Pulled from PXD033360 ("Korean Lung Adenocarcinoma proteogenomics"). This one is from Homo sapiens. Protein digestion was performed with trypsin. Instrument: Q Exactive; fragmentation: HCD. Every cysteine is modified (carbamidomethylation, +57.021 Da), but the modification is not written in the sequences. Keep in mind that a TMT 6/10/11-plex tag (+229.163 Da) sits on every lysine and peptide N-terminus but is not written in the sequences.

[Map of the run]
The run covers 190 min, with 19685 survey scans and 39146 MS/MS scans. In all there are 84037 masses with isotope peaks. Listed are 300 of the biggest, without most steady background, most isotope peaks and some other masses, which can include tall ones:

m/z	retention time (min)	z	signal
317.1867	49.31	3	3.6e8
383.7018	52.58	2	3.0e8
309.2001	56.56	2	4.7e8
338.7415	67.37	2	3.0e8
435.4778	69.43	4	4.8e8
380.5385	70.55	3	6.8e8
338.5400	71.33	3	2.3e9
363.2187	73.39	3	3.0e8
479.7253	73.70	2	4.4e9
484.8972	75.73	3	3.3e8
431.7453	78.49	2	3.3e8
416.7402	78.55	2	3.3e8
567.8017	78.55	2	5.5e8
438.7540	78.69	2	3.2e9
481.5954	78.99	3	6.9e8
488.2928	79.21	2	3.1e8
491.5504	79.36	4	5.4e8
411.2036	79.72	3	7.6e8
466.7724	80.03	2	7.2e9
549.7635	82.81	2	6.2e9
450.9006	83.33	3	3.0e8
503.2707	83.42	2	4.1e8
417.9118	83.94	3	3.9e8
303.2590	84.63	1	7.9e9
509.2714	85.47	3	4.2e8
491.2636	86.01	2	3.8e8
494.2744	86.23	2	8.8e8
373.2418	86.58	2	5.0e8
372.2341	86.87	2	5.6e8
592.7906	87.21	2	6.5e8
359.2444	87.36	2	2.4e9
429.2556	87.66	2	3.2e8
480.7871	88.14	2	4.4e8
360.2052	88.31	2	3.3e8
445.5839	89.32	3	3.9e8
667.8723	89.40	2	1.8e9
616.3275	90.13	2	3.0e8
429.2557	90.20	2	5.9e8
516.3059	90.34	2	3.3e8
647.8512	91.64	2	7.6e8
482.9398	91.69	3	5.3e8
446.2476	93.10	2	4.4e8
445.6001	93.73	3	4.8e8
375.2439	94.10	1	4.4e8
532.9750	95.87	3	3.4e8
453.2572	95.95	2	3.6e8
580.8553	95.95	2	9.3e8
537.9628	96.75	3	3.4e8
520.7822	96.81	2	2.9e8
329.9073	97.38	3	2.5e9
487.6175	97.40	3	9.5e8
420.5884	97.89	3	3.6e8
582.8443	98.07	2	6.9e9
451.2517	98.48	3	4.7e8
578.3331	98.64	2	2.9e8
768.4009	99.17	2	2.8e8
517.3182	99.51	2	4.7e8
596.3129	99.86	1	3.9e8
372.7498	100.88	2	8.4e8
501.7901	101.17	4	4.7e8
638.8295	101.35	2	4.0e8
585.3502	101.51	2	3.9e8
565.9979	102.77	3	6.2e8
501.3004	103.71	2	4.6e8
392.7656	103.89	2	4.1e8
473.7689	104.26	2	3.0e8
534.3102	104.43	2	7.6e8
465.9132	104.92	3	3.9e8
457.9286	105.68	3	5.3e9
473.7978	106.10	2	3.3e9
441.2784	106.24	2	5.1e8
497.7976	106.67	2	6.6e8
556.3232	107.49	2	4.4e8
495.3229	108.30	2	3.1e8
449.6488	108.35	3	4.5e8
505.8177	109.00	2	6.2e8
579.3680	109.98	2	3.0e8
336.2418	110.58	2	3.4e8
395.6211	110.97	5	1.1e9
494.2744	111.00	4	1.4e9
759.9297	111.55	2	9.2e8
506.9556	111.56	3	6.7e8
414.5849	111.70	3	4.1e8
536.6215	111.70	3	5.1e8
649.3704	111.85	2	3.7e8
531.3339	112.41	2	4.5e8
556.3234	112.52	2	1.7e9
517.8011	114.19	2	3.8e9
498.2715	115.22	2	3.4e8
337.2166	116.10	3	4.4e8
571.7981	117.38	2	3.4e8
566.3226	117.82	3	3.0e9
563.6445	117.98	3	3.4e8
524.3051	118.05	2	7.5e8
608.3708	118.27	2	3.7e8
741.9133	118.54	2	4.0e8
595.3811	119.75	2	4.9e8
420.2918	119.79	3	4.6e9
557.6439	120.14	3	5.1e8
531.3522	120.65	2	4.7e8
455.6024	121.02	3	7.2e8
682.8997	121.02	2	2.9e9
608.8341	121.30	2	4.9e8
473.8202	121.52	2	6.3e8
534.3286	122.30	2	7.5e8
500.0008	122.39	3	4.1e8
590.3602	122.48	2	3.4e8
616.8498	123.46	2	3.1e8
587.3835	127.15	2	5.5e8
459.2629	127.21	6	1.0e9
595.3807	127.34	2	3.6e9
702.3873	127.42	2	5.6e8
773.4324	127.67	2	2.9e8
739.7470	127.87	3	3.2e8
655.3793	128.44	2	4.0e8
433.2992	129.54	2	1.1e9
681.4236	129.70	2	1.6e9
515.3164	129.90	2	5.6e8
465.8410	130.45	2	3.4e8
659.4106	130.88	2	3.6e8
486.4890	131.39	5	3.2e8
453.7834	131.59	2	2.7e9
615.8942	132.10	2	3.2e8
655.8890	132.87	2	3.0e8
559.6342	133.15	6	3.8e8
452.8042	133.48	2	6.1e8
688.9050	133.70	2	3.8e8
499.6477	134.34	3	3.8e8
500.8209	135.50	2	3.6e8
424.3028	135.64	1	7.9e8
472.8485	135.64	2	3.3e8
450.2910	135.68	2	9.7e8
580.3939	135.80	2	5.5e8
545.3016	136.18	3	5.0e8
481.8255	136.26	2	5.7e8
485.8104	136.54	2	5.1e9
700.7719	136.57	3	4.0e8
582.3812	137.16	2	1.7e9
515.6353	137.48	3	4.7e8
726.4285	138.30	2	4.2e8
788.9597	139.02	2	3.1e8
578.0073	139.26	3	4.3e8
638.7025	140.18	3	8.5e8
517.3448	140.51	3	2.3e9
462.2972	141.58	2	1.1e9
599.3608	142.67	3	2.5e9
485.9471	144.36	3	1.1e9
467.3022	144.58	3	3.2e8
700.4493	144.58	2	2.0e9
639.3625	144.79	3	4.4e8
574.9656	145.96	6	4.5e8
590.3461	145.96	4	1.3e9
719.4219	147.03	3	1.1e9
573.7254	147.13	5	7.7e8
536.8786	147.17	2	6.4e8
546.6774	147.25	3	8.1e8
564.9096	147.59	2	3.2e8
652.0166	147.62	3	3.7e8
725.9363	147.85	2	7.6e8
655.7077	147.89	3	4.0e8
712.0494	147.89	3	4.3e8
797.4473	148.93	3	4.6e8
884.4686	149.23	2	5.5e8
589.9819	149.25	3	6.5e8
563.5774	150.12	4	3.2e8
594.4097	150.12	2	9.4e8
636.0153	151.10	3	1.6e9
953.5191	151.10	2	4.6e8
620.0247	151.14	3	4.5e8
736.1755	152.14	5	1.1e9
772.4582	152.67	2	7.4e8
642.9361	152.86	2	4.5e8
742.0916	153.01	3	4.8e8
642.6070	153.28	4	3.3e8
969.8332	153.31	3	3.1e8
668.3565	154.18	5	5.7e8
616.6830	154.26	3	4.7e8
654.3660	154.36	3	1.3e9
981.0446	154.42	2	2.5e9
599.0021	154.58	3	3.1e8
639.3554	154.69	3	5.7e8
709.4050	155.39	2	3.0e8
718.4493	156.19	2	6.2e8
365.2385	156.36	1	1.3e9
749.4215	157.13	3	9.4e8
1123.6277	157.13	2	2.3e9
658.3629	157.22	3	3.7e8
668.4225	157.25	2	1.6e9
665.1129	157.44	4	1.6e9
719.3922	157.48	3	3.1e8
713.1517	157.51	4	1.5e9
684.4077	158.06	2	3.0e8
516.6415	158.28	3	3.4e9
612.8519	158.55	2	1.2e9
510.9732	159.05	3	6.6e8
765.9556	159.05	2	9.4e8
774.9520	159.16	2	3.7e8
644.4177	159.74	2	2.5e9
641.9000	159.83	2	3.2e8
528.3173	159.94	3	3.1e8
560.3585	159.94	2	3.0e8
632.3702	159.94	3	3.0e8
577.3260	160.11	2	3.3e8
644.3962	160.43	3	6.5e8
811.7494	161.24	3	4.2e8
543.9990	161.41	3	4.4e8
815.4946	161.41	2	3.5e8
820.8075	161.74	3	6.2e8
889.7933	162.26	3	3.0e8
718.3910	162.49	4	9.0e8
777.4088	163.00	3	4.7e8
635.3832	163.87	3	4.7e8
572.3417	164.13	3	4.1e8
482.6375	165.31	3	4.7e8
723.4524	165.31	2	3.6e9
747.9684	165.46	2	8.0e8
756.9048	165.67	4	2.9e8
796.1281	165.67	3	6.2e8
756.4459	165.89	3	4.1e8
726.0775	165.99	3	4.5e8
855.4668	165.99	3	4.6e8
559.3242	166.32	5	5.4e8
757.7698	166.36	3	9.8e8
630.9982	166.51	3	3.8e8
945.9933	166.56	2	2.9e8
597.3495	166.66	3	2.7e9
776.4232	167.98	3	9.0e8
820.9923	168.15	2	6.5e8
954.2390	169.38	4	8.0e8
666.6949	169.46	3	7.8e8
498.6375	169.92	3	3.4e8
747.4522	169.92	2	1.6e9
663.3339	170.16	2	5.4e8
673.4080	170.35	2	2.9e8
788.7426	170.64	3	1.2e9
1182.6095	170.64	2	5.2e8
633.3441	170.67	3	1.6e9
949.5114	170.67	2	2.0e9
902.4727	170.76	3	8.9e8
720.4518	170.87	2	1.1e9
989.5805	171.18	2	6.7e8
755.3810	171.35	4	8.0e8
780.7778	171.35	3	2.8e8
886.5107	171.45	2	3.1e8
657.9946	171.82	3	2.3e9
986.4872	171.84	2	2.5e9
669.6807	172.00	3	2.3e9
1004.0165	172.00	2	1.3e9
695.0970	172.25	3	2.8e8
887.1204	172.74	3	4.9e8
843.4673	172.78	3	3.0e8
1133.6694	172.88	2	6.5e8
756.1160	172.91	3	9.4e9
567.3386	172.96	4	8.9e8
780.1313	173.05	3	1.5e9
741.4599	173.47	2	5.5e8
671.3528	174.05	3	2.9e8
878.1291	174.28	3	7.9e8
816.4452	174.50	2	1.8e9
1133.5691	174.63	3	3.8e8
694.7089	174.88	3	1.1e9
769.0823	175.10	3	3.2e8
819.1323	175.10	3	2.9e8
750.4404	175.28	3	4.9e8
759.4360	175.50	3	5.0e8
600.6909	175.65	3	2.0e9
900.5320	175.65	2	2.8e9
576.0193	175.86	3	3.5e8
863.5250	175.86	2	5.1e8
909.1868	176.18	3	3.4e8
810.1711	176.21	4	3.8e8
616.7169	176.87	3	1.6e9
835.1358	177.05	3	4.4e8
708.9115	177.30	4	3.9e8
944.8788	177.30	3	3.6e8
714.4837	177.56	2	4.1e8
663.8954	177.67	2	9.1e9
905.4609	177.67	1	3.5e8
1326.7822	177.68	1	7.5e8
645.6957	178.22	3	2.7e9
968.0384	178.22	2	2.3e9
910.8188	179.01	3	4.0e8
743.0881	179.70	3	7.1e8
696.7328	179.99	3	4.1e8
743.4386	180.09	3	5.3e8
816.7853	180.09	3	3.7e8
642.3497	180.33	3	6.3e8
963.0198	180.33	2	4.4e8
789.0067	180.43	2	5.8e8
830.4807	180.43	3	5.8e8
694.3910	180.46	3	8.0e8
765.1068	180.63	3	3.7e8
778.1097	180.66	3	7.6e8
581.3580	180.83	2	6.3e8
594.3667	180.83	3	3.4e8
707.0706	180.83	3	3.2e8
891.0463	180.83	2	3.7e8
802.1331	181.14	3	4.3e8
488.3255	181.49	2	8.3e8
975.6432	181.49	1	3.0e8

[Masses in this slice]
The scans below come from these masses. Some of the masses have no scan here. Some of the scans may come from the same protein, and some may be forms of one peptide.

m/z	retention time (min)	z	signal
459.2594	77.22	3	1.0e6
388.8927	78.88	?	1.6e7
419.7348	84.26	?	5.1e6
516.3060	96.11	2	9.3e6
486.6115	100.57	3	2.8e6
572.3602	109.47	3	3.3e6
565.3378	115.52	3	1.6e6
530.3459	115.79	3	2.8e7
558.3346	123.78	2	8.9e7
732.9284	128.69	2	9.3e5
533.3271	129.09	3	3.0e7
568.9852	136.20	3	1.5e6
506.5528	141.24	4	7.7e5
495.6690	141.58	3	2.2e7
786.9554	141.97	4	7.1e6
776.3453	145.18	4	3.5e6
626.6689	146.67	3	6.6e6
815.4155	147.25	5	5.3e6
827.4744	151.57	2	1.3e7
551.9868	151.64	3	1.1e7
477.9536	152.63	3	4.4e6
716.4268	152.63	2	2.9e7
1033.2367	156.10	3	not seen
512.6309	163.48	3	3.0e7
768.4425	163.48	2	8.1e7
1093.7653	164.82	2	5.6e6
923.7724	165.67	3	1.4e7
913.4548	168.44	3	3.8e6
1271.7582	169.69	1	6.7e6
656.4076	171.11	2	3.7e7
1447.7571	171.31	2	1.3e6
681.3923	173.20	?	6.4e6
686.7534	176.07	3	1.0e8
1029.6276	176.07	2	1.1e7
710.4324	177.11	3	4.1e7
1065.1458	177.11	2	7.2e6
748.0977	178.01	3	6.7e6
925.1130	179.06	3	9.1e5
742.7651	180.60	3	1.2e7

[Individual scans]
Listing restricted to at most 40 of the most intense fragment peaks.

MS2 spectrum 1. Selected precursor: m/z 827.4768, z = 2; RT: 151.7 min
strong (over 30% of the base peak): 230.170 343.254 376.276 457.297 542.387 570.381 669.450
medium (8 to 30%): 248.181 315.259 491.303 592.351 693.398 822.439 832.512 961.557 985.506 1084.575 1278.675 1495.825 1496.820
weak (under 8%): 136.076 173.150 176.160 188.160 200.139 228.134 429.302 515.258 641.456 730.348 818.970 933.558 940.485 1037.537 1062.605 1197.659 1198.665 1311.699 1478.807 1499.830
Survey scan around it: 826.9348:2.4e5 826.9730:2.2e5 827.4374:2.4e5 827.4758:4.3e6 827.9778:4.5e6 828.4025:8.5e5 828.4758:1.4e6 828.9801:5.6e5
Candidate: LNLVYETTDK (high)
From: Anterior gradient protein 2 homolog (AGR2, O95994)
Marked peaks: 136.076 -> immonium Y, 200.139 -> int(NL-CO), 228.134 -> int(NL), 230.170 -> tag ion, 315.259 -> a1, 343.254 -> b1, 376.276 -> y1, 429.302 -> a2, 457.297 -> b2, 491.303 -> y2, 542.387 -> a3, 570.381 -> b3, 592.351 -> y3, 641.456 -> a4, 669.450 -> b4, 693.398 -> y4, 818.970 -> p-NH3++, 822.439 -> y5, 832.512 -> b5, 933.558 -> a6, 961.557 -> b6, 985.506 -> y6, 1062.605 -> b7, 1084.575 -> y7, 1197.659 -> y8, 1198.665 -> y8 iso1, 1278.675 -> b9, 1311.699 -> y9

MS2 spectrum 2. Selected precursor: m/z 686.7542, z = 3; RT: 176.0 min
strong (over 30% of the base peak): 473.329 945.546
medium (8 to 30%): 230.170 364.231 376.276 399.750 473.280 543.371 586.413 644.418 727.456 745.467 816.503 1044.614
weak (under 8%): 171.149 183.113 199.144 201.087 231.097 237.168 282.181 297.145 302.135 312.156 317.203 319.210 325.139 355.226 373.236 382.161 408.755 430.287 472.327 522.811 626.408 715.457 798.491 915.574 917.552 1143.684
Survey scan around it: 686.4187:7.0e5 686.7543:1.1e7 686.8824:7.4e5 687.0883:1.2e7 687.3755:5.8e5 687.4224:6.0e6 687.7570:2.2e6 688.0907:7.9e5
Candidate: SLLTTAEVVVTEIPK (high)
From: 60 kDa heat shock protein, mitochondrial (HSPD1, P10809)
Marked peaks: 171.149 -> int(VV-CO), 199.144 -> int(VV), 201.087 -> int(AE), 230.170 -> tag ion, 231.097 -> int(TE), 237.168 -> y2++, 302.135 -> int(TAE), 317.203 -> b1, 376.276 -> y1, 399.750 -> y5-H2O++, 408.755 -> y5++, 430.287 -> b2, 473.329 -> y2, 543.371 -> b3, 586.413 -> y3, 626.408 -> b4-H2O, 644.418 -> b4, 715.457 -> y4, 727.456 -> b5-H2O, 745.467 -> b5, 798.491 -> b6-H2O, 816.503 -> b6, 915.574 -> y6, 917.552 -> a7, 945.546 -> b7, 1044.614 -> b8, 1143.684 -> b9

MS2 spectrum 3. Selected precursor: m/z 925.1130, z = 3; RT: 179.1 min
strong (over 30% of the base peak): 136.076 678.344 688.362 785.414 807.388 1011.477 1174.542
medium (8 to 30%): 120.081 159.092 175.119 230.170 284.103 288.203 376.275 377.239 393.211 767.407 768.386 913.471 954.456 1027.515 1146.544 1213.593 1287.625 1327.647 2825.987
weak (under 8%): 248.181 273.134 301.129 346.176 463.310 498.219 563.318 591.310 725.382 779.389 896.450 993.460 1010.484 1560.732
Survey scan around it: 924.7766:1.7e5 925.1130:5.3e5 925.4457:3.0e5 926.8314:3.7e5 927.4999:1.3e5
Candidate: FWDEFGYLSANWNQPPSSELR isolated at M+1 (high)
From: ATPase MORC2 (MORC2, Q9Y6X9)
Marked peaks: 120.081 -> immonium F, 136.076 -> immonium Y, 159.092 -> immonium W, 175.119 -> y1, 230.170 -> tag ion, 273.134 -> int(NW-CO), 288.203 -> y2, 301.129 -> int(NW), 377.239 -> b1, 393.211 -> y7++, 498.219 -> int(PPSSE), 563.318 -> b2, 591.310 -> y5, 678.344 -> b3, 688.362 -> y6, 767.407 -> y7-H2O, 768.386 -> y7-NH3, 779.389 -> a4, 785.414 -> y7, 807.388 -> b4, 896.450 -> y8-NH3, 913.471 -> y8, 954.456 -> b5, 993.460 -> b6-H2O, 1010.484 -> y9-NH3, 1011.477 -> b6, 1027.515 -> y9, 1146.544 -> a7, 1174.542 -> b7, 1213.593 -> y10, 1287.625 -> b8, 1327.647 -> y11

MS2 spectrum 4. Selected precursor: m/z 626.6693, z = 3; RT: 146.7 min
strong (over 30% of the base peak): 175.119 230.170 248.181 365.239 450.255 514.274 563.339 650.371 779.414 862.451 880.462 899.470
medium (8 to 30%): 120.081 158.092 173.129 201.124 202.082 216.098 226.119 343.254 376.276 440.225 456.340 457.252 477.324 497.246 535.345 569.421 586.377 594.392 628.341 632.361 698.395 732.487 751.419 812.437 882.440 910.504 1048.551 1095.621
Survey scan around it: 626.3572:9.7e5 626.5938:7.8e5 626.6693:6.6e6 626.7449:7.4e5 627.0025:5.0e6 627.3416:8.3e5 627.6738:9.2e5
Candidate: GYLSETVSNALGPQGR (high)
From: Lysyl oxidase homolog 4 (LOXL4, Q96JB6)
Marked peaks: 158.092 -> y1-NH3, 173.129 -> int(LS-CO), 175.119 -> y1, 201.124 -> int(LS), 202.082 -> int(SN), 226.119 -> int(PQ), 230.170 -> tag ion, 440.225 -> y4-NH3, 450.255 -> b2, 457.252 -> y4, 497.246 -> y5-NH3, 514.274 -> y5, 535.345 -> a3, 563.339 -> b3, 632.361 -> b4-H2O, 650.371 -> b4, 698.395 -> y7, 751.419 -> a5, 779.414 -> b5, 812.437 -> y8, 862.451 -> b6-H2O, 880.462 -> b6, 882.440 -> y9-NH3, 899.470 -> y9, 1048.551 -> b8-H2O

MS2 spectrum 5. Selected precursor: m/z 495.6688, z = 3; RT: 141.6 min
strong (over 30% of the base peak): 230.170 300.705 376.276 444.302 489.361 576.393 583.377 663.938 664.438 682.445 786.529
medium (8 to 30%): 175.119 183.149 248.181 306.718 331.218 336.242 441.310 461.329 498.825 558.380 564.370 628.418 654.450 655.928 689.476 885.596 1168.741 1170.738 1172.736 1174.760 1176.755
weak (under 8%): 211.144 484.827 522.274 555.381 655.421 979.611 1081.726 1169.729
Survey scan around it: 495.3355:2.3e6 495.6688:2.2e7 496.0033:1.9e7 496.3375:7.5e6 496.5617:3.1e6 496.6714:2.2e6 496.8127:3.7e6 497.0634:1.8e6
Candidate: TLRVPLSLK (high)
From: Protein MON2 homolog (MON2, Q7Z3U7)
Marked peaks: 183.149 -> int(PL-CO), 211.144 -> int(PL), 230.170 -> tag ion, 300.705 -> b3++, 331.218 -> b1, 376.276 -> y1, 444.302 -> b2, 489.361 -> y2, 498.825 -> b7++, 558.380 -> y3-H2O, 576.393 -> y3, 583.377 -> b3-NH3, 682.445 -> b4-NH3, 689.476 -> y4, 786.529 -> y5, 885.596 -> y6, 979.611 -> b7-NH3

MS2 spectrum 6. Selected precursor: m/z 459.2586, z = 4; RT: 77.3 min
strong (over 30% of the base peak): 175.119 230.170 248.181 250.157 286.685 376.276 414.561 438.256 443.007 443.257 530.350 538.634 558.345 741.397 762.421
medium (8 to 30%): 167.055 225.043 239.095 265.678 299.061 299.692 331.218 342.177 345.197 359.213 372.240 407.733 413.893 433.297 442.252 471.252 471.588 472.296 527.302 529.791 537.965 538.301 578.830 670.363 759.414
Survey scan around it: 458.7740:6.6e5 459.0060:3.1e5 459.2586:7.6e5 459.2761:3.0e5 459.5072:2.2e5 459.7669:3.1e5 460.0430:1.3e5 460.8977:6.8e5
Candidate: ELM[+15.9949]RGEEGRPGK isolated at M+1 (high)
From: Chromodomain-helicase-DNA-binding protein 4 (CHD4, Q14839)
Marked peaks: 230.170 -> tag ion, 265.678 -> y3++, 331.218 -> a1, 359.213 -> b1, 372.240 -> y5++, 376.276 -> y1, 433.297 -> y2, 443.007 -> p-CH4SO++++, 443.257 -> p-CH4SO++++ iso1, 472.296 -> b2, 529.791 -> y8++, 530.350 -> y3

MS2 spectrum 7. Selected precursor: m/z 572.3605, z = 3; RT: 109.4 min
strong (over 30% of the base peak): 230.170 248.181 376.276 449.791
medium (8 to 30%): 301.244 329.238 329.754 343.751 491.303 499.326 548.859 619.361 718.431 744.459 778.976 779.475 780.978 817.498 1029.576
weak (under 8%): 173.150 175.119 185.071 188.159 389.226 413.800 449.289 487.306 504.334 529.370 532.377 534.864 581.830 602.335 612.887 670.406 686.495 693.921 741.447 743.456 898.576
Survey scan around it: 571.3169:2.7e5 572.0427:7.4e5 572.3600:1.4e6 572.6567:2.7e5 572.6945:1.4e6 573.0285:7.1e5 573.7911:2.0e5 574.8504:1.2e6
Candidate: VKPDVVQDK (high)
From: RRP15-like protein (RRP15, Q9Y3B9)
Marked peaks: 230.170 -> tag ion, 301.244 -> a1, 329.238 -> b1, 343.751 -> b2++, 376.276 -> y1, 449.791 -> b4++, 491.303 -> y2, 499.326 -> b5++, 548.859 -> b6++, 602.335 -> y3-NH3, 612.887 -> b7++, 619.361 -> y3, 670.406 -> b8++, 686.495 -> b2, 693.921 -> y8++, 718.431 -> y4, 817.498 -> y5, 898.576 -> b4, 1029.576 -> y7

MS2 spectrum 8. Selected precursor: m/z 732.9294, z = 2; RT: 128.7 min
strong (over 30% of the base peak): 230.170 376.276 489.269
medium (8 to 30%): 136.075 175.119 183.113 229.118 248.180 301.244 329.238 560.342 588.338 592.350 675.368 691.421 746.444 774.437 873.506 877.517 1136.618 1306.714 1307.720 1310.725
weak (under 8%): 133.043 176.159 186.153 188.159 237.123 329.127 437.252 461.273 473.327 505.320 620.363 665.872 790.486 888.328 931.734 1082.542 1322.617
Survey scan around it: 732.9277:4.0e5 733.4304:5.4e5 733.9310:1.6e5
Candidate: VCVSVVSEK (high)
From: Mediator of RNA polymerase II transcription subunit 16 (MED16, Q9Y2X0)
Marked peaks: 133.043 -> immonium C(cam), 230.170 -> tag ion, 301.244 -> a1, 329.238 -> b1, 376.276 -> y1, 461.273 -> a2, 489.269 -> b2, 505.320 -> y2, 560.342 -> a3, 588.338 -> b3, 592.350 -> y3, 675.368 -> b4, 691.421 -> y4, 746.444 -> a5, 774.437 -> b5, 790.486 -> y5, 873.506 -> b6, 877.517 -> y6, 1136.618 -> y8

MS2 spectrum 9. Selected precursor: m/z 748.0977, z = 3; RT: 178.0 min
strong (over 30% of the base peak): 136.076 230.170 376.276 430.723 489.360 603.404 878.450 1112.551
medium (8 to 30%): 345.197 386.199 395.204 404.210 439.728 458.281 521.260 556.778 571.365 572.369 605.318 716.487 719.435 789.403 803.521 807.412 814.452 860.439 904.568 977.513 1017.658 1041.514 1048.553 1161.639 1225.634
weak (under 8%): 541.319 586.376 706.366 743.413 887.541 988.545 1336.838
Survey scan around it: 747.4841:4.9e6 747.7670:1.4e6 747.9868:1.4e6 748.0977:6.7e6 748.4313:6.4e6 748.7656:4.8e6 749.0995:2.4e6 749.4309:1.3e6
Candidate: M[+15.9949]VETTAYALLTSLNLK (high)
From: Complement C5 (C5, P01031)
Marked peaks: 136.076 -> immonium Y, 230.170 -> tag ion, 376.276 -> y1, 489.360 -> y2, 541.319 -> b3-CH4SO, 586.376 -> y3-NH3, 603.404 -> y3, 605.318 -> b3, 706.366 -> b4, 716.487 -> y4, 743.413 -> b5-CH4SO, 789.403 -> b5-H2O, 803.521 -> y5, 807.412 -> b5, 814.452 -> b6-CH4SO, 860.439 -> b6-H2O, 878.450 -> b6, 887.541 -> y6-NH3, 904.568 -> y6, 977.513 -> b7-CH4SO, 1017.658 -> y7, 1041.514 -> b7, 1048.553 -> b8-CH4SO, 1112.551 -> b8, 1161.639 -> b9-CH4SO, 1225.634 -> b9

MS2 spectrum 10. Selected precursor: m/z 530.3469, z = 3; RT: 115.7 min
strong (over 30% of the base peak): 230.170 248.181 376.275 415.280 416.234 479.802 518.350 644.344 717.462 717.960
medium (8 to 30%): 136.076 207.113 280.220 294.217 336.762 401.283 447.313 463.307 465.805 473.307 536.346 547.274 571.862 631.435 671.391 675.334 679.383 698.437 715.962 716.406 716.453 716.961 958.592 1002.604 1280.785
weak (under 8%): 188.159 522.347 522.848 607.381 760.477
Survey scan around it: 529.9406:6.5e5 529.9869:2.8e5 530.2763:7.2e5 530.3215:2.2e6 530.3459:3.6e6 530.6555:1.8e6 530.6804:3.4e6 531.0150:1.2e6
Candidate: KIEEIAAK (high)
From: Complement C5 (C5, P01031)
Marked peaks: 230.170 -> tag ion, 294.217 -> b1++, 376.275 -> y1, 415.280 -> b3++, 447.313 -> y2, 479.802 -> b4++, 518.350 -> y3, 536.346 -> b5++, 571.862 -> b6++, 607.381 -> b7++, 631.435 -> y4, 760.477 -> y5, 958.592 -> b4, 1002.604 -> y7

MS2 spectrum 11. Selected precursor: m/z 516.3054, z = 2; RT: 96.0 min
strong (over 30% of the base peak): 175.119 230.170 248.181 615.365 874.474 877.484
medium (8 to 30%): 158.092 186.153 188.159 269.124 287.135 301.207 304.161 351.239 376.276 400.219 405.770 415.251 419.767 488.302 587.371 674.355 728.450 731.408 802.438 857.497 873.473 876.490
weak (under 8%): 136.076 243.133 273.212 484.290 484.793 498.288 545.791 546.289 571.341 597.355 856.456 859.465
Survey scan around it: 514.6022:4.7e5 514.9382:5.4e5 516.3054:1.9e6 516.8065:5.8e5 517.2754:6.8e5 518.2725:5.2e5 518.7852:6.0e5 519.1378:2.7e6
Candidate: ANTVLER (fairly high)
From: Proton-transporting V-type ATPase complex assembly regulator TMEM9 (TMEM9, Q9P0T7)
Marked peaks: 158.092 -> y1-NH3, 175.119 -> y1, 230.170 -> tag ion, 243.133 -> int(LE), 273.212 -> a1, 287.135 -> y2-NH3, 301.207 -> b1, 304.161 -> y2, 400.219 -> y3-NH3, 415.251 -> b2, 488.302 -> a3, 498.288 -> b3-H2O, 587.371 -> a4, 597.355 -> b4-H2O, 615.365 -> b4, 728.450 -> b5, 731.408 -> y6, 857.497 -> b6

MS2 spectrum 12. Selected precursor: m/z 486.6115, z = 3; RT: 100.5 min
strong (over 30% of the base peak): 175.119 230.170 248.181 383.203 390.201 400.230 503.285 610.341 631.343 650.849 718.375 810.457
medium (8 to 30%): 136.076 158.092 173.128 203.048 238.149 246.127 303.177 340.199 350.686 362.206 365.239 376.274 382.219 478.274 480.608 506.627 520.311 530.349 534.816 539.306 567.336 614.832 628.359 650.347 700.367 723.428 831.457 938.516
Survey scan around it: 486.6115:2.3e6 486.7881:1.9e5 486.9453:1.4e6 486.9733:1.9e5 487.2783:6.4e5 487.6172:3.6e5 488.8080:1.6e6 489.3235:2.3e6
Candidate: CLQSLARPGAR (high)
From: Septin-1 (SEPTIN1, Q8WYJ6)
Marked peaks: 158.092 -> y1-NH3, 175.119 -> y1, 230.170 -> tag ion, 303.177 -> y3, 362.206 -> a1, 382.219 -> y4-H2O, 383.203 -> y4-NH3, 390.201 -> b1, 400.230 -> y4, 478.274 -> y9++, 480.608 -> p-H2O+++, 503.285 -> b2, 534.816 -> y10++, 539.306 -> y5-NH3, 610.341 -> y6-NH3, 631.343 -> b3, 700.367 -> b4-H2O, 718.375 -> b4, 723.428 -> y7-NH3, 810.457 -> y8-NH3, 831.457 -> b5, 938.516 -> y9-NH3

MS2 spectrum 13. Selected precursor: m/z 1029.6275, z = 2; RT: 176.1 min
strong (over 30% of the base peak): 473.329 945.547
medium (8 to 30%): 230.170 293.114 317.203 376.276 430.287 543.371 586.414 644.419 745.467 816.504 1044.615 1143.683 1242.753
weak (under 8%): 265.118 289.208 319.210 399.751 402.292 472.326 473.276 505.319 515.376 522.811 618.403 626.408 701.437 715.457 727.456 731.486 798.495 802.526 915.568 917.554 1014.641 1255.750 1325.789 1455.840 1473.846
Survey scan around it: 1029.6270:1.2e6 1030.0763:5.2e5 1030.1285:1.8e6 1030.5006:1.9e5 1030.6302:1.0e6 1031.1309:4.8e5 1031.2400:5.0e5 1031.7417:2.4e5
The same neutral mass as scan 2, in a different charge state and at about the same time. The peaks in common include scan 2's b7, b8, b9, y1, y2, y3, y4 and y6.
Candidate: SLLTTAEVVVTEIPK (high)
From: 60 kDa heat shock protein, mitochondrial (HSPD1, P10809)
Marked peaks: 230.170 -> tag ion, 289.208 -> a1, 317.203 -> b1, 376.276 -> y1, 402.292 -> a2, 430.287 -> b2, 473.329 -> y2, 515.376 -> a3, 543.371 -> b3, 586.414 -> y3, 626.408 -> b4-H2O, 644.419 -> b4, 715.457 -> y4, 727.456 -> b5-H2O, 745.467 -> b5, 798.495 -> b6-H2O, 816.504 -> b6, 915.568 -> y6, 917.554 -> a7, 945.547 -> b7, 1014.641 -> y7, 1044.615 -> b8, 1143.683 -> b9, 1242.753 -> b10, 1325.789 -> b11-H2O

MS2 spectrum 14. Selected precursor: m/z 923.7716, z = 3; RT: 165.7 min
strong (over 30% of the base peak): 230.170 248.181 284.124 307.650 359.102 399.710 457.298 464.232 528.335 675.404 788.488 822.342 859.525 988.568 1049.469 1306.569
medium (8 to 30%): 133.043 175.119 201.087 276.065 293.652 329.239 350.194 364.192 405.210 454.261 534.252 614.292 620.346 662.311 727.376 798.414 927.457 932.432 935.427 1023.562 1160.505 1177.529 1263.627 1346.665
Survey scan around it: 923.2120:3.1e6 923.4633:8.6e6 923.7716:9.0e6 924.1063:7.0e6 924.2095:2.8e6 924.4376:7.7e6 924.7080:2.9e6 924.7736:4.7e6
Candidate: VQAFLAECDTVEQNICQETER (high)
From: BAG family molecular chaperone regulator 1 (BAG1, Q99933)
Marked peaks: 133.043 -> immonium C(cam), 175.119 -> y1, 201.087 -> int(AE), 230.170 -> tag ion, 276.065 -> int(CD), 329.239 -> b1, 405.210 -> y3, 457.298 -> b2, 528.335 -> b3, 534.252 -> y4, 662.311 -> y5, 675.404 -> b4, 788.488 -> b5, 822.342 -> y6, 859.525 -> b6, 935.427 -> y7, 988.568 -> b7, 1049.469 -> y8, 1160.505 -> y9-NH3, 1177.529 -> y9, 1263.627 -> b9, 1306.569 -> y10, 1346.665 -> b10-H2O

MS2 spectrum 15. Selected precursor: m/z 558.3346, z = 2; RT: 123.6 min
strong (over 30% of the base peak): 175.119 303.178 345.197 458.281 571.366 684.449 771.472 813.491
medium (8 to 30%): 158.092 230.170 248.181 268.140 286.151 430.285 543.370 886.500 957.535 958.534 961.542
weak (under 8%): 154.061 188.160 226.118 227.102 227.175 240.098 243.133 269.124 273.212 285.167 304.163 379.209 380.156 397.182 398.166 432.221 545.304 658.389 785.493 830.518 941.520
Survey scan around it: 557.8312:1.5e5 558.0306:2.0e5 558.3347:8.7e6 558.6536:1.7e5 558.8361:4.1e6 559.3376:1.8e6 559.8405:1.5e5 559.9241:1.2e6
Candidate: DLIIEQR (high)
From: Vigilin (HDLBP, Q00341)
Marked peaks: 158.092 -> y1-NH3, 175.119 -> y1, 227.175 -> int(LI), 230.170 -> tag ion, 243.133 -> int(IE), 285.167 -> y2-H2O, 286.151 -> y2-NH3, 303.178 -> y2, 345.197 -> b1, 430.285 -> a2, 432.221 -> y3, 458.281 -> b2, 543.370 -> a3, 545.304 -> y4, 571.366 -> b3, 658.389 -> y5, 684.449 -> b4, 771.472 -> y6, 785.493 -> a5, 813.491 -> b5

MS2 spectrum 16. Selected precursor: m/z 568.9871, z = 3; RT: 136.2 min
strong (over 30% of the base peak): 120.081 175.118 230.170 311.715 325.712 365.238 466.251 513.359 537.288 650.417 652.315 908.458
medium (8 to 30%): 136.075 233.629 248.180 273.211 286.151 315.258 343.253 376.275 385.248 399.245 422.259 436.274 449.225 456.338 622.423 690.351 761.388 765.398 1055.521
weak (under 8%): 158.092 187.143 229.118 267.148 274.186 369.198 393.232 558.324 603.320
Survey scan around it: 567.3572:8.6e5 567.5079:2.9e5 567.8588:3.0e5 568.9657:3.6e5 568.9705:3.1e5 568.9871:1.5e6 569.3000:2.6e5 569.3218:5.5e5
Candidate: IIGHFFASQTAQR (fairly high)
From: Insulin-like growth factor 2 mRNA-binding protein 2 (IGF2BP2, Q9Y6M1)
Marked peaks: 120.081 -> immonium F, 158.092 -> y1-NH3, 175.118 -> y1, 230.170 -> tag ion, 286.151 -> y2-NH3, 315.258 -> a1, 325.712 -> b4++, 343.253 -> b1, 399.245 -> b5++, 456.338 -> b2, 513.359 -> b3, 603.320 -> y5, 622.423 -> a4, 650.417 -> b4, 690.351 -> y6, 761.388 -> y7, 908.458 -> y8, 1055.521 -> y9

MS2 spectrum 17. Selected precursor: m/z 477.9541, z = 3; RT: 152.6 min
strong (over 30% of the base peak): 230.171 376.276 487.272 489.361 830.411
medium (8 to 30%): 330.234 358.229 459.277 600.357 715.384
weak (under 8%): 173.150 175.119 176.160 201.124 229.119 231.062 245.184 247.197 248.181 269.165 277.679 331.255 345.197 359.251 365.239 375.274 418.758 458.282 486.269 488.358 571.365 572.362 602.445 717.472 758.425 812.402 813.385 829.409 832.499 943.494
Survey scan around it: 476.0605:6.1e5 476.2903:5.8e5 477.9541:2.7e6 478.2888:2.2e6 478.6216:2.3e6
Candidate: QELDDILK (high)
From: Chromodomain-helicase-DNA-binding protein 4 (CHD4, Q14839) (or a close relative)
Marked peaks: 201.124 -> int(LD-CO), 229.119 -> int(LD), 230.171 -> tag ion, 231.062 -> int(DD), 245.184 -> y2++, 330.234 -> a1, 358.229 -> b1, 359.251 -> y1-NH3, 376.276 -> y1, 459.277 -> a2, 487.272 -> b2, 489.361 -> y2, 572.362 -> a3, 600.357 -> b3, 602.445 -> y3, 715.384 -> b4, 717.472 -> y4, 812.402 -> b5-H2O, 813.385 -> b5-NH3, 830.411 -> b5, 832.499 -> y5, 943.494 -> b6

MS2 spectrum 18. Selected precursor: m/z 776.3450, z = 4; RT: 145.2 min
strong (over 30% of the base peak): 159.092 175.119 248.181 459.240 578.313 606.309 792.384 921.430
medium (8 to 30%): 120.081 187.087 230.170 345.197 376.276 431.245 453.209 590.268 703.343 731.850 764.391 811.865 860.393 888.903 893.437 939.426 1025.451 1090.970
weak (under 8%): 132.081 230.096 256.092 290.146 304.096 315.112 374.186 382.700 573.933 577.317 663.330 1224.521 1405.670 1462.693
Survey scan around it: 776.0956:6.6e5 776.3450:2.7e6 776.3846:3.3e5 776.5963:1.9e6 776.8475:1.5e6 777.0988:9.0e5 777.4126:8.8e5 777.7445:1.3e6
Candidate: not identified

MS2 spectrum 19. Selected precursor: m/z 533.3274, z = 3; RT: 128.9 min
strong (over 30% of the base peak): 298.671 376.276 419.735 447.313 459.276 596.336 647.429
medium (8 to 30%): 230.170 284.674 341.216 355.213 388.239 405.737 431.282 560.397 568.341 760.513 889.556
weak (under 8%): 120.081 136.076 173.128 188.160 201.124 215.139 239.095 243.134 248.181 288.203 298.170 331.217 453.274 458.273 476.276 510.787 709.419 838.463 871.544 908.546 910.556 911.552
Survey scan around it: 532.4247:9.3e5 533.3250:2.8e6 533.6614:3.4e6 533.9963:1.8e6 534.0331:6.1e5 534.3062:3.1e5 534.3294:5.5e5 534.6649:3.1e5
Candidate: TGAHLELSLAK (high)
From: Vigilin (HDLBP, Q00341)
Marked peaks: 173.128 -> int(LS-CO), 201.124 -> int(LS), 215.139 -> int(LE-CO), 230.170 -> tag ion, 243.134 -> int(LE), 298.671 -> b4++, 331.217 -> b1, 355.213 -> b5++, 376.276 -> y1, 388.239 -> b2, 419.735 -> b6++, 431.282 -> a3, 447.313 -> y2, 459.276 -> b3, 476.276 -> b7++, 510.787 -> b8-H2O++, 560.397 -> y3, 568.341 -> a4, 596.336 -> b4, 647.429 -> y4, 709.419 -> b5, 760.513 -> y5, 838.463 -> b6, 871.544 -> y6-H2O, 889.556 -> y6

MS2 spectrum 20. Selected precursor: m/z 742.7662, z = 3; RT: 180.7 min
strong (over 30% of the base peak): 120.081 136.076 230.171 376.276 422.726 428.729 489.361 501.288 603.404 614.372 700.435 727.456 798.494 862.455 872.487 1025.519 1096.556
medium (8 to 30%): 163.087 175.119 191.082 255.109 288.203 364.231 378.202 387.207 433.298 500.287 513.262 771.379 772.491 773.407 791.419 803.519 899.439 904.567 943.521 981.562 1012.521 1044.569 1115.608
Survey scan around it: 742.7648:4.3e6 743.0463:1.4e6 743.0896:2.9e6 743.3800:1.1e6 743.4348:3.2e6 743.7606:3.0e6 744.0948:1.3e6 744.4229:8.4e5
Relative to scan 9, this peptide measures about 15.99 Da lighter. Shared peaks include scan 9's y1, y2, y3, y5 and y6. Moved by the same mass: scan 9's b5 to 791.419, b6 to 862.455, b7 to 1025.519, b8 to 1096.556.
Candidate: MVETTAYALLTSLNLK (high)
From: Complement C5 (C5, P01031)
Marked peaks: 136.076 -> immonium Y, 230.171 -> tag ion, 376.276 -> y1, 489.361 -> y2, 603.404 -> y3, 773.407 -> b5-H2O, 791.419 -> b5, 803.519 -> y5, 862.455 -> b6, 904.567 -> y6, 1025.519 -> b7, 1096.556 -> b8

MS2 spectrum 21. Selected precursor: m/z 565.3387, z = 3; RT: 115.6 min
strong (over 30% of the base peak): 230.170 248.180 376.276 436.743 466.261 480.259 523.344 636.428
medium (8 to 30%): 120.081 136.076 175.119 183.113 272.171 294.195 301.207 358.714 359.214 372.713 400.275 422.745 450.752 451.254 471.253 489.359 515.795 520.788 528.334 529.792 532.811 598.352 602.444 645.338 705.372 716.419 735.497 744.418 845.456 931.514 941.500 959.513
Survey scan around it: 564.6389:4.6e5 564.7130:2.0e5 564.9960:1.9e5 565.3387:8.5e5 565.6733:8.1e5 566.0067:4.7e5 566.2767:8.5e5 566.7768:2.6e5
Candidate: RASAEQSVLFK (high)
From: Beta/gamma crystallin domain-containing protein 1 (CRYBG1, Q9Y4K1)
Marked peaks: 120.081 -> immonium F, 230.170 -> tag ion, 372.713 -> b5++, 376.276 -> y1, 436.743 -> b6++, 471.253 -> b7-H2O++, 480.259 -> b7++, 520.788 -> b8-H2O++, 523.344 -> y2, 529.792 -> b8++, 598.352 -> b4-NH3, 636.428 -> y3, 735.497 -> y4, 744.418 -> b5, 931.514 -> a7, 941.500 -> b7-H2O, 959.513 -> b7

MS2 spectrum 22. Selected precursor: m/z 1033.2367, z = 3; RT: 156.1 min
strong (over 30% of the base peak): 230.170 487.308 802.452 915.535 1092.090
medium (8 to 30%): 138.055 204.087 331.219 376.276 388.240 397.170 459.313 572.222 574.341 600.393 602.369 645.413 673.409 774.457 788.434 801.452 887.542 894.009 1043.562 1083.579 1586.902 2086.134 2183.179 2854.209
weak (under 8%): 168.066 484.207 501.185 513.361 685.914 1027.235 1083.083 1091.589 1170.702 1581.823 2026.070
Candidate: TGVSVEIPPSDSISETVILRGEPEK (high)
From: Vigilin (HDLBP, Q00341)
Marked peaks: 230.170 -> tag ion, 331.219 -> b1, 376.276 -> y1, 388.240 -> b2, 397.170 -> int(PPSD), 459.313 -> a3, 484.207 -> int(PPSDS), 487.308 -> b3, 574.341 -> b4, 602.369 -> y3, 645.413 -> a5, 673.409 -> b5, 685.914 -> y10++, 774.457 -> a6, 788.434 -> y5, 802.452 -> b6, 887.542 -> a7, 894.009 -> y14++, 915.535 -> b7, 1027.235 -> p-H2O+++, 1043.562 -> y17++, 1083.083 -> y18-H2O++, 1083.579 -> y18-NH3++, 1092.090 -> y18++, 1170.702 -> y8, 1586.902 -> y12, 2086.134 -> y17, 2183.179 -> y18

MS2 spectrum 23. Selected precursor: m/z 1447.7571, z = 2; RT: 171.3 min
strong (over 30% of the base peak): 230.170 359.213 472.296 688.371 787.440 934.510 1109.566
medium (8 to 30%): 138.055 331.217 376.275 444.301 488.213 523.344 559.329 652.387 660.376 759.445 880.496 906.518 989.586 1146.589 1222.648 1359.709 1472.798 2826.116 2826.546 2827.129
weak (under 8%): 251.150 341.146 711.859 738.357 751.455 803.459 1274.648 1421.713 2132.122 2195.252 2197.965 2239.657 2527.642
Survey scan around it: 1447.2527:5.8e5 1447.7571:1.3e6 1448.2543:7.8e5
Candidate: EISEVFPDQFIHLGGDEVEFK isolated at M+1 (high)
From: Beta-hexosaminidase subunit beta (HEXB, P07686)
Marked peaks: 230.170 -> tag ion, 251.150 -> int(IH), 331.217 -> a1, 341.146 -> int(PDQ), 359.213 -> b1, 376.275 -> y1, 444.301 -> a2, 472.296 -> b2, 488.213 -> int(FPDQ), 523.344 -> y2, 559.329 -> b3, 652.387 -> y3, 660.376 -> a4, 688.371 -> b4, 738.357 -> int(PDQFIH), 751.455 -> y4, 759.445 -> a5, 787.440 -> b5, 880.496 -> y5, 906.518 -> a6, 934.510 -> b6, 1109.566 -> y8, 1146.589 -> b8, 1222.648 -> y9, 1274.648 -> b9, 1359.709 -> y10, 1421.713 -> b10, 1472.798 -> y11

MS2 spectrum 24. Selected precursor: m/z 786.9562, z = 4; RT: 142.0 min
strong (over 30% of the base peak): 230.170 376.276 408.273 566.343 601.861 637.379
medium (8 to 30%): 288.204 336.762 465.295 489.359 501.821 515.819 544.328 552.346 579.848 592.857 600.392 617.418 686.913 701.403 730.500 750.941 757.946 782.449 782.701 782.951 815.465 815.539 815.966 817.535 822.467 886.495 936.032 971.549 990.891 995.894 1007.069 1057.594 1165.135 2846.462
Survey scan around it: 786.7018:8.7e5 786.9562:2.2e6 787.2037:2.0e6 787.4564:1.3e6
Candidate: KLDNTTAAVQELGRENQSLQIK isolated at M+1 (high)
From: Early endosome antigen 1 (EEA1, Q15075)
Marked peaks: 230.170 -> tag ion, 376.276 -> y1, 408.273 -> b3++, 465.295 -> b4++, 489.359 -> y2, 515.819 -> b5++, 566.343 -> b6++, 592.857 -> b7-H2O++, 600.392 -> y3-NH3, 601.861 -> b7++, 617.418 -> y3, 637.379 -> b8++, 686.913 -> b9++, 701.403 -> y10++, 730.500 -> y4, 750.941 -> b10++, 757.946 -> y11++, 782.449 -> p-NH3++++, 782.701 -> p-NH3++++ iso1, 782.951 -> p-NH3++++ iso2, 815.465 -> b11++, 815.539 -> b3, 815.966 -> b11++ iso1, 817.535 -> y5, 822.467 -> y12++, 886.495 -> y13++, 936.032 -> y14++, 971.549 -> y15++, 1007.069 -> y16++, 1057.594 -> y17++, 1165.135 -> y19++

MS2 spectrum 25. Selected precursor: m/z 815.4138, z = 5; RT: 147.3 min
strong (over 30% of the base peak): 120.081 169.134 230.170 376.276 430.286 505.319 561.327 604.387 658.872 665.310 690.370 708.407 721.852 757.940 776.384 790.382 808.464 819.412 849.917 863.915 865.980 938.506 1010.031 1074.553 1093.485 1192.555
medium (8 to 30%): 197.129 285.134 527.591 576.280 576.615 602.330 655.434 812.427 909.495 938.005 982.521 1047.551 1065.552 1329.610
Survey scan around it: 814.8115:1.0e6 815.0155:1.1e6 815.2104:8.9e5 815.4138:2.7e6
Candidate: SIMEECGGVHIHFPVEGSGSDTVVIRGPSSDVEK isolated at M+3 (high)
From: Vigilin (HDLBP, Q00341)
Marked peaks: 120.081 -> immonium F, 169.134 -> int(PV-CO), 197.129 -> int(PV), 230.170 -> tag ion, 285.134 -> int(HF), 376.276 -> y1, 430.286 -> b2, 505.319 -> y2, 561.327 -> b3, 576.280 -> b13+++, 576.615 -> b13+++ iso1, 602.330 -> y9++, 604.387 -> y3, 658.872 -> y10++, 665.310 -> b10++, 690.370 -> b4, 708.407 -> y11++, 721.852 -> b11++, 757.940 -> y12++, 790.382 -> b12++, 808.464 -> y13++, 819.412 -> b5, 863.915 -> b13++, 865.980 -> y14++, 909.495 -> y15++, 938.005 -> y16++, 938.506 -> y16++ iso1, 1010.031 -> y18++, 1047.551 -> y8, 1065.552 -> y19-H2O++, 1074.553 -> y19++, 1093.485 -> b8, 1192.555 -> b9, 1329.610 -> b10

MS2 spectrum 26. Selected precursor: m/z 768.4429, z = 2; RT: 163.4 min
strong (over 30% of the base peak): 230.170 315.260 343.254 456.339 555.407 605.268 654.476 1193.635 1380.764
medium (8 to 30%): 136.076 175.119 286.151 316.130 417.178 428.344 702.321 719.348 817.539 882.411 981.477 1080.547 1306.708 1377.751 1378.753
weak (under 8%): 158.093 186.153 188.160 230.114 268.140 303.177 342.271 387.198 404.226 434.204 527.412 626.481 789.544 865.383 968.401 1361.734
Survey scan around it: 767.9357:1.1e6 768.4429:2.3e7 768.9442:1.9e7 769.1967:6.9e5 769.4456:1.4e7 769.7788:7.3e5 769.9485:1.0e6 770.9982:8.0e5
Candidate: LLVHQRM[+15.9949]HTR (fairly high)
From: Zinc finger protein 268 (ZNF268, Q14587)
Marked peaks: 158.093 -> y1-NH3, 175.119 -> y1, 230.170 -> tag ion, 315.260 -> a1, 343.254 -> b1, 428.344 -> a2, 456.339 -> b2, 527.412 -> a3, 555.407 -> b3, 981.477 -> y7, 1080.547 -> y8, 1193.635 -> y9

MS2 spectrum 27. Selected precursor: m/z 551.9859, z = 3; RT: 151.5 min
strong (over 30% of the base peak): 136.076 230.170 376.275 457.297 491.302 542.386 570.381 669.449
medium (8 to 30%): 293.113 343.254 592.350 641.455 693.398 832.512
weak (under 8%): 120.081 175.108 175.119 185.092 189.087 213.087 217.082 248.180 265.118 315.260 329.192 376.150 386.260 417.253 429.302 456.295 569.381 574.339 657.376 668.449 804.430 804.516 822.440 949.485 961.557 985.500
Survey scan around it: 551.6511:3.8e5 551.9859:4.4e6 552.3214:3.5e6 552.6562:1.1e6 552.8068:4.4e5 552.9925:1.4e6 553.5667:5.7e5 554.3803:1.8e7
The same neutral mass as scan 1, in a different charge state and at about the same time. The peaks in common include that scan's b5, b6, y1, y2, y3, y4, y5 and y6.
Candidate: LNLVYETTDK (high)
From: Anterior gradient protein 2 homolog (AGR2, O95994)
Marked peaks: 136.076 -> immonium Y, 189.087 -> int(TD-CO), 217.082 -> int(TD), 230.170 -> tag ion, 265.118 -> int(YE-CO), 293.113 -> int(YE), 315.260 -> a1, 343.254 -> b1, 376.275 -> y1, 429.302 -> a2, 457.297 -> b2, 491.302 -> y2, 542.386 -> a3, 570.381 -> b3, 574.339 -> y3-H2O, 592.350 -> y3, 641.455 -> a4, 669.449 -> b4, 693.398 -> y4, 804.430 -> y5-H2O, 804.516 -> a5, 822.440 -> y5, 832.512 -> b5, 961.557 -> b6, 985.500 -> y6

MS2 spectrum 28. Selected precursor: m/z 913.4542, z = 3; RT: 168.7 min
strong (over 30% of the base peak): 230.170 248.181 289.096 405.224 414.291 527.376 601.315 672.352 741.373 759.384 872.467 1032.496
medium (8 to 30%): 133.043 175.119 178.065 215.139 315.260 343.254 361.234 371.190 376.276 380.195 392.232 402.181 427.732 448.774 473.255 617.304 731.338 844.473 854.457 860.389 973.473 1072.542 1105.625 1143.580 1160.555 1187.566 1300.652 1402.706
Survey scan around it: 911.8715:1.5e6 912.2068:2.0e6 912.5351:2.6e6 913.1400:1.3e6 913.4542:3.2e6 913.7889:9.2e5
Candidate: ENQASICQLTLDVLENPDFM[+15.9949]R (fairly high)
From: Ankyrin repeat and LEM domain-containing protein 2 (ANKLE2, Q86XL3)
Marked peaks: 133.043 -> immonium C(cam), 175.119 -> y1, 230.170 -> tag ion, 402.181 -> int(ICQ), 405.224 -> y3-CH4SO, 473.255 -> b2, 601.315 -> b3, 617.304 -> y5-CH4SO, 672.352 -> b4, 741.373 -> b5-H2O, 759.384 -> b5, 844.473 -> a6, 854.457 -> b6-H2O, 860.389 -> y7-CH4SO, 872.467 -> b6, 973.473 -> y8-CH4SO, 1032.496 -> b7, 1072.542 -> y9-CH4SO, 1160.555 -> b8, 1187.566 -> y10-CH4SO, 1300.652 -> y11-CH4SO

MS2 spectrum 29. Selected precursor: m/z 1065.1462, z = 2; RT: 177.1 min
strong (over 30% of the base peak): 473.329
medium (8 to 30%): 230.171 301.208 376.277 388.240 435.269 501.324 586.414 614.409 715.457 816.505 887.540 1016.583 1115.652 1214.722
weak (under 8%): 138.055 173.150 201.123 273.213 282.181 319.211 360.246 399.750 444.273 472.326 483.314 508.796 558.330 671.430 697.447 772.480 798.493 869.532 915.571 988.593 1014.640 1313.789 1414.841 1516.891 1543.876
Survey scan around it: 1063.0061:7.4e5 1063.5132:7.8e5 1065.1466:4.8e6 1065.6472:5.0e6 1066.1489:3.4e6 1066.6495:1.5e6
Relative to scan 2, the neutral mass is about 71.04 Da heavier. Recurring here: scan 2's y1, y2, y3 and y6. Moved by the same mass: scan 2's b1 to 388.240 (b2 here), b2 to 501.324 (b3 here), b3 to 614.409 (b4 here), b4 to 715.457 (b5 here), b5 to 816.505 (b6 here).
Candidate: ASLLTTAEVVVTEIPK (high)
From: 60 kDa heat shock protein, mitochondrial (HSPD1, P10809)
Marked peaks: 201.123 -> int(SL), 230.171 -> tag ion, 273.213 -> a1, 301.208 -> b1, 360.246 -> a2, 376.277 -> y1, 388.240 -> b2, 473.329 -> y2, 483.314 -> b3-H2O, 501.324 -> b3, 586.414 -> y3, 614.409 -> b4, 697.447 -> b5-H2O, 715.457 -> b5, 798.493 -> b6-H2O, 816.505 -> b6, 869.532 -> b7-H2O, 887.540 -> b7, 915.571 -> y6, 988.593 -> a8, 1014.640 -> y7, 1016.583 -> b8, 1115.652 -> b9, 1214.722 -> b10, 1313.789 -> b11, 1414.841 -> b12, 1543.876 -> b13

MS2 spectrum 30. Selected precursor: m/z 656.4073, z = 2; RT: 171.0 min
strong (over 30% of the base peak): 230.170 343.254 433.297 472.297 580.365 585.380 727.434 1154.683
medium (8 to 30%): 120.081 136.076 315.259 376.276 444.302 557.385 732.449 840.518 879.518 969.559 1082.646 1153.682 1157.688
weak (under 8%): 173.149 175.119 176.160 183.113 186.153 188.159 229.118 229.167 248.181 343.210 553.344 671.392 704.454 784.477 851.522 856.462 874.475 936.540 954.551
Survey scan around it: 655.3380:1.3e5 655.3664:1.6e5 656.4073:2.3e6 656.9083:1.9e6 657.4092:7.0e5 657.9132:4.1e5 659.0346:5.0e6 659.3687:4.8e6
Candidate: LEIFFGK (high)
From: Interferon-induced 35 kDa protein (IFI35, P80217)
Marked peaks: 120.081 -> immonium F, 230.170 -> tag ion, 315.259 -> a1, 343.254 -> b1, 376.276 -> y1, 433.297 -> y2, 444.302 -> a2, 472.297 -> b2, 557.385 -> a3, 580.365 -> y3, 585.380 -> b3, 704.454 -> a4, 727.434 -> y4, 732.449 -> b4, 840.518 -> y5, 851.522 -> a5, 879.518 -> b5, 936.540 -> b6, 969.559 -> y6

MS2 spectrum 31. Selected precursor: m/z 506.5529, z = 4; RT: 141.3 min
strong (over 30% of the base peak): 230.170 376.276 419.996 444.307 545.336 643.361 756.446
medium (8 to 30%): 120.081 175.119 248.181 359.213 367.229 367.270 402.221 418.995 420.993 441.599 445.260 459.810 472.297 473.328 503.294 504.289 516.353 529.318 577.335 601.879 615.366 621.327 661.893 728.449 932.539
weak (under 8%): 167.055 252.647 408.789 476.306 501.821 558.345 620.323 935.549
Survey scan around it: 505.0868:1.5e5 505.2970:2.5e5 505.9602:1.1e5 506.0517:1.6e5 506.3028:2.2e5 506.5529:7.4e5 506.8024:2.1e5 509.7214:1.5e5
Candidate: EIGNIISDAM[+15.9949]KK isolated at M+1 (high)
From: 60 kDa heat shock protein, mitochondrial (HSPD1, P10809)
Marked peaks: 230.170 -> tag ion, 359.213 -> b1, 367.270 -> y2++, 376.276 -> y1, 444.307 -> y4-CH4SO++, 472.297 -> b2, 476.306 -> y4++, 529.318 -> b3, 545.336 -> y6-CH4SO++, 577.335 -> y6++, 615.366 -> a4, 643.361 -> b4, 728.449 -> a5, 756.446 -> b5

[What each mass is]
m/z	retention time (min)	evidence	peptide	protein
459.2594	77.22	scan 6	ELM[+15.9949]RGEEGRPGK isolated at M+1	CHD4
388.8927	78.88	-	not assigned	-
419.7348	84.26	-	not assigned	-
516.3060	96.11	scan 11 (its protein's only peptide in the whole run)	ANTVLER	TMEM9 (rests on one peptide)
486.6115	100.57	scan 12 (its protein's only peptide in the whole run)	CLQSLARPGAR	SEPTIN1 (rests on one peptide)
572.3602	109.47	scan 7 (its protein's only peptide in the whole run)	VKPDVVQDK	RRP15 (rests on one peptide)
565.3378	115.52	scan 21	RASAEQSVLFK	CRYBG1
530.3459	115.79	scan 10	KIEEIAAK	C5
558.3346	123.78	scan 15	DLIIEQR	HDLBP
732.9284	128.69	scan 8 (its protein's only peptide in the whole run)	VCVSVVSEK	MED16 (rests on one peptide)
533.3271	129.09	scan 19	TGAHLELSLAK	HDLBP
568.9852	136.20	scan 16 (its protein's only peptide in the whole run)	IIGHFFASQTAQR	IGF2BP2 (rests on one peptide)
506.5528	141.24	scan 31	EIGNIISDAM[+15.9949]KK isolated at M+1	HSPD1
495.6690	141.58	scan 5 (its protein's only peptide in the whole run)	TLRVPLSLK	MON2 (rests on one peptide)
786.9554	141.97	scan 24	KLDNTTAAVQELGRENQSLQIK isolated at M+1	EEA1
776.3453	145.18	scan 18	not assigned	-
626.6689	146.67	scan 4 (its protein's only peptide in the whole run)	GYLSETVSNALGPQGR	LOXL4 (rests on one peptide)
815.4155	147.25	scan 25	SIMEECGGVHIHFPVEGSGSDTVVIRGPSSDVEK isolated at M+3	HDLBP
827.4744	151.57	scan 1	LNLVYETTDK	AGR2
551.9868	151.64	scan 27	LNLVYETTDK	AGR2
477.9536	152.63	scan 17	QELDDILK	CHD4 (or a close relative)
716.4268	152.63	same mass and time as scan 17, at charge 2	QELDDILK	CHD4 (or a close relative)
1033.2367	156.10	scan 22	TGVSVEIPPSDSISETVILRGEPEK	HDLBP
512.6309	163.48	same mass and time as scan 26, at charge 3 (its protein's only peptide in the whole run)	LLVHQRM[+15.9949]HTR	ZNF268 (rests on one peptide)
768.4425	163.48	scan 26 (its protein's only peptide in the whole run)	LLVHQRM[+15.9949]HTR	ZNF268 (rests on one peptide)
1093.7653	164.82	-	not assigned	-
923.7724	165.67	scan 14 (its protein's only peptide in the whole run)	VQAFLAECDTVEQNICQETER	BAG1 (rests on one peptide)
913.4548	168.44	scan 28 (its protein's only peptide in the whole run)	ENQASICQLTLDVLENPDFM[+15.9949]R	ANKLE2 (rests on one peptide)
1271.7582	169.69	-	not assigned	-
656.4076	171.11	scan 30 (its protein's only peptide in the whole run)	LEIFFGK	IFI35 (rests on one peptide)
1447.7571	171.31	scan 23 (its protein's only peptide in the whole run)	EISEVFPDQFIHLGGDEVEFK isolated at M+1	HEXB (rests on one peptide)
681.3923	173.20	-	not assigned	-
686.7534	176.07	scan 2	SLLTTAEVVVTEIPK	HSPD1
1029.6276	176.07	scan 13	SLLTTAEVVVTEIPK	HSPD1
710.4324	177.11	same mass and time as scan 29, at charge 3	ASLLTTAEVVVTEIPK	HSPD1
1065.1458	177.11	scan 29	ASLLTTAEVVVTEIPK	HSPD1
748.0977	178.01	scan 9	M[+15.9949]VETTAYALLTSLNLK	C5
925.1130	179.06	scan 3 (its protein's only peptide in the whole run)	FWDEFGYLSANWNQPPSSELR isolated at M+1	MORC2 (rests on one peptide)
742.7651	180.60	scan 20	MVETTAYALLTSLNLK	C5

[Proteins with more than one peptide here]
- Scans 2, 13, 29 and 31: 3 peptides of 60 kDa heat shock protein, mitochondrial (HSPD1, P10809). These scans cover residues 181-192 and 536-551 of its 573 residues.
- Scans 6 and 17: 2 peptides of Chromodomain-helicase-DNA-binding protein 4 (CHD4, Q14839). These scans cover residues 676-687 and 1213-1220 of its 1912 residues. 1 of the peptides could also come from a close relative.
- Scans 9, 10 and 20: 2 peptides of Complement C5 (C5, P01031). These scans cover residues 682-689 and 1247-1262 of its 1676 residues.
- Scans 15, 19, 22 and 25: 4 peptides of Vigilin (HDLBP, Q00341). These scans cover residues 111-121, 325-349, 511-517 and 678-711 of its 1268 residues.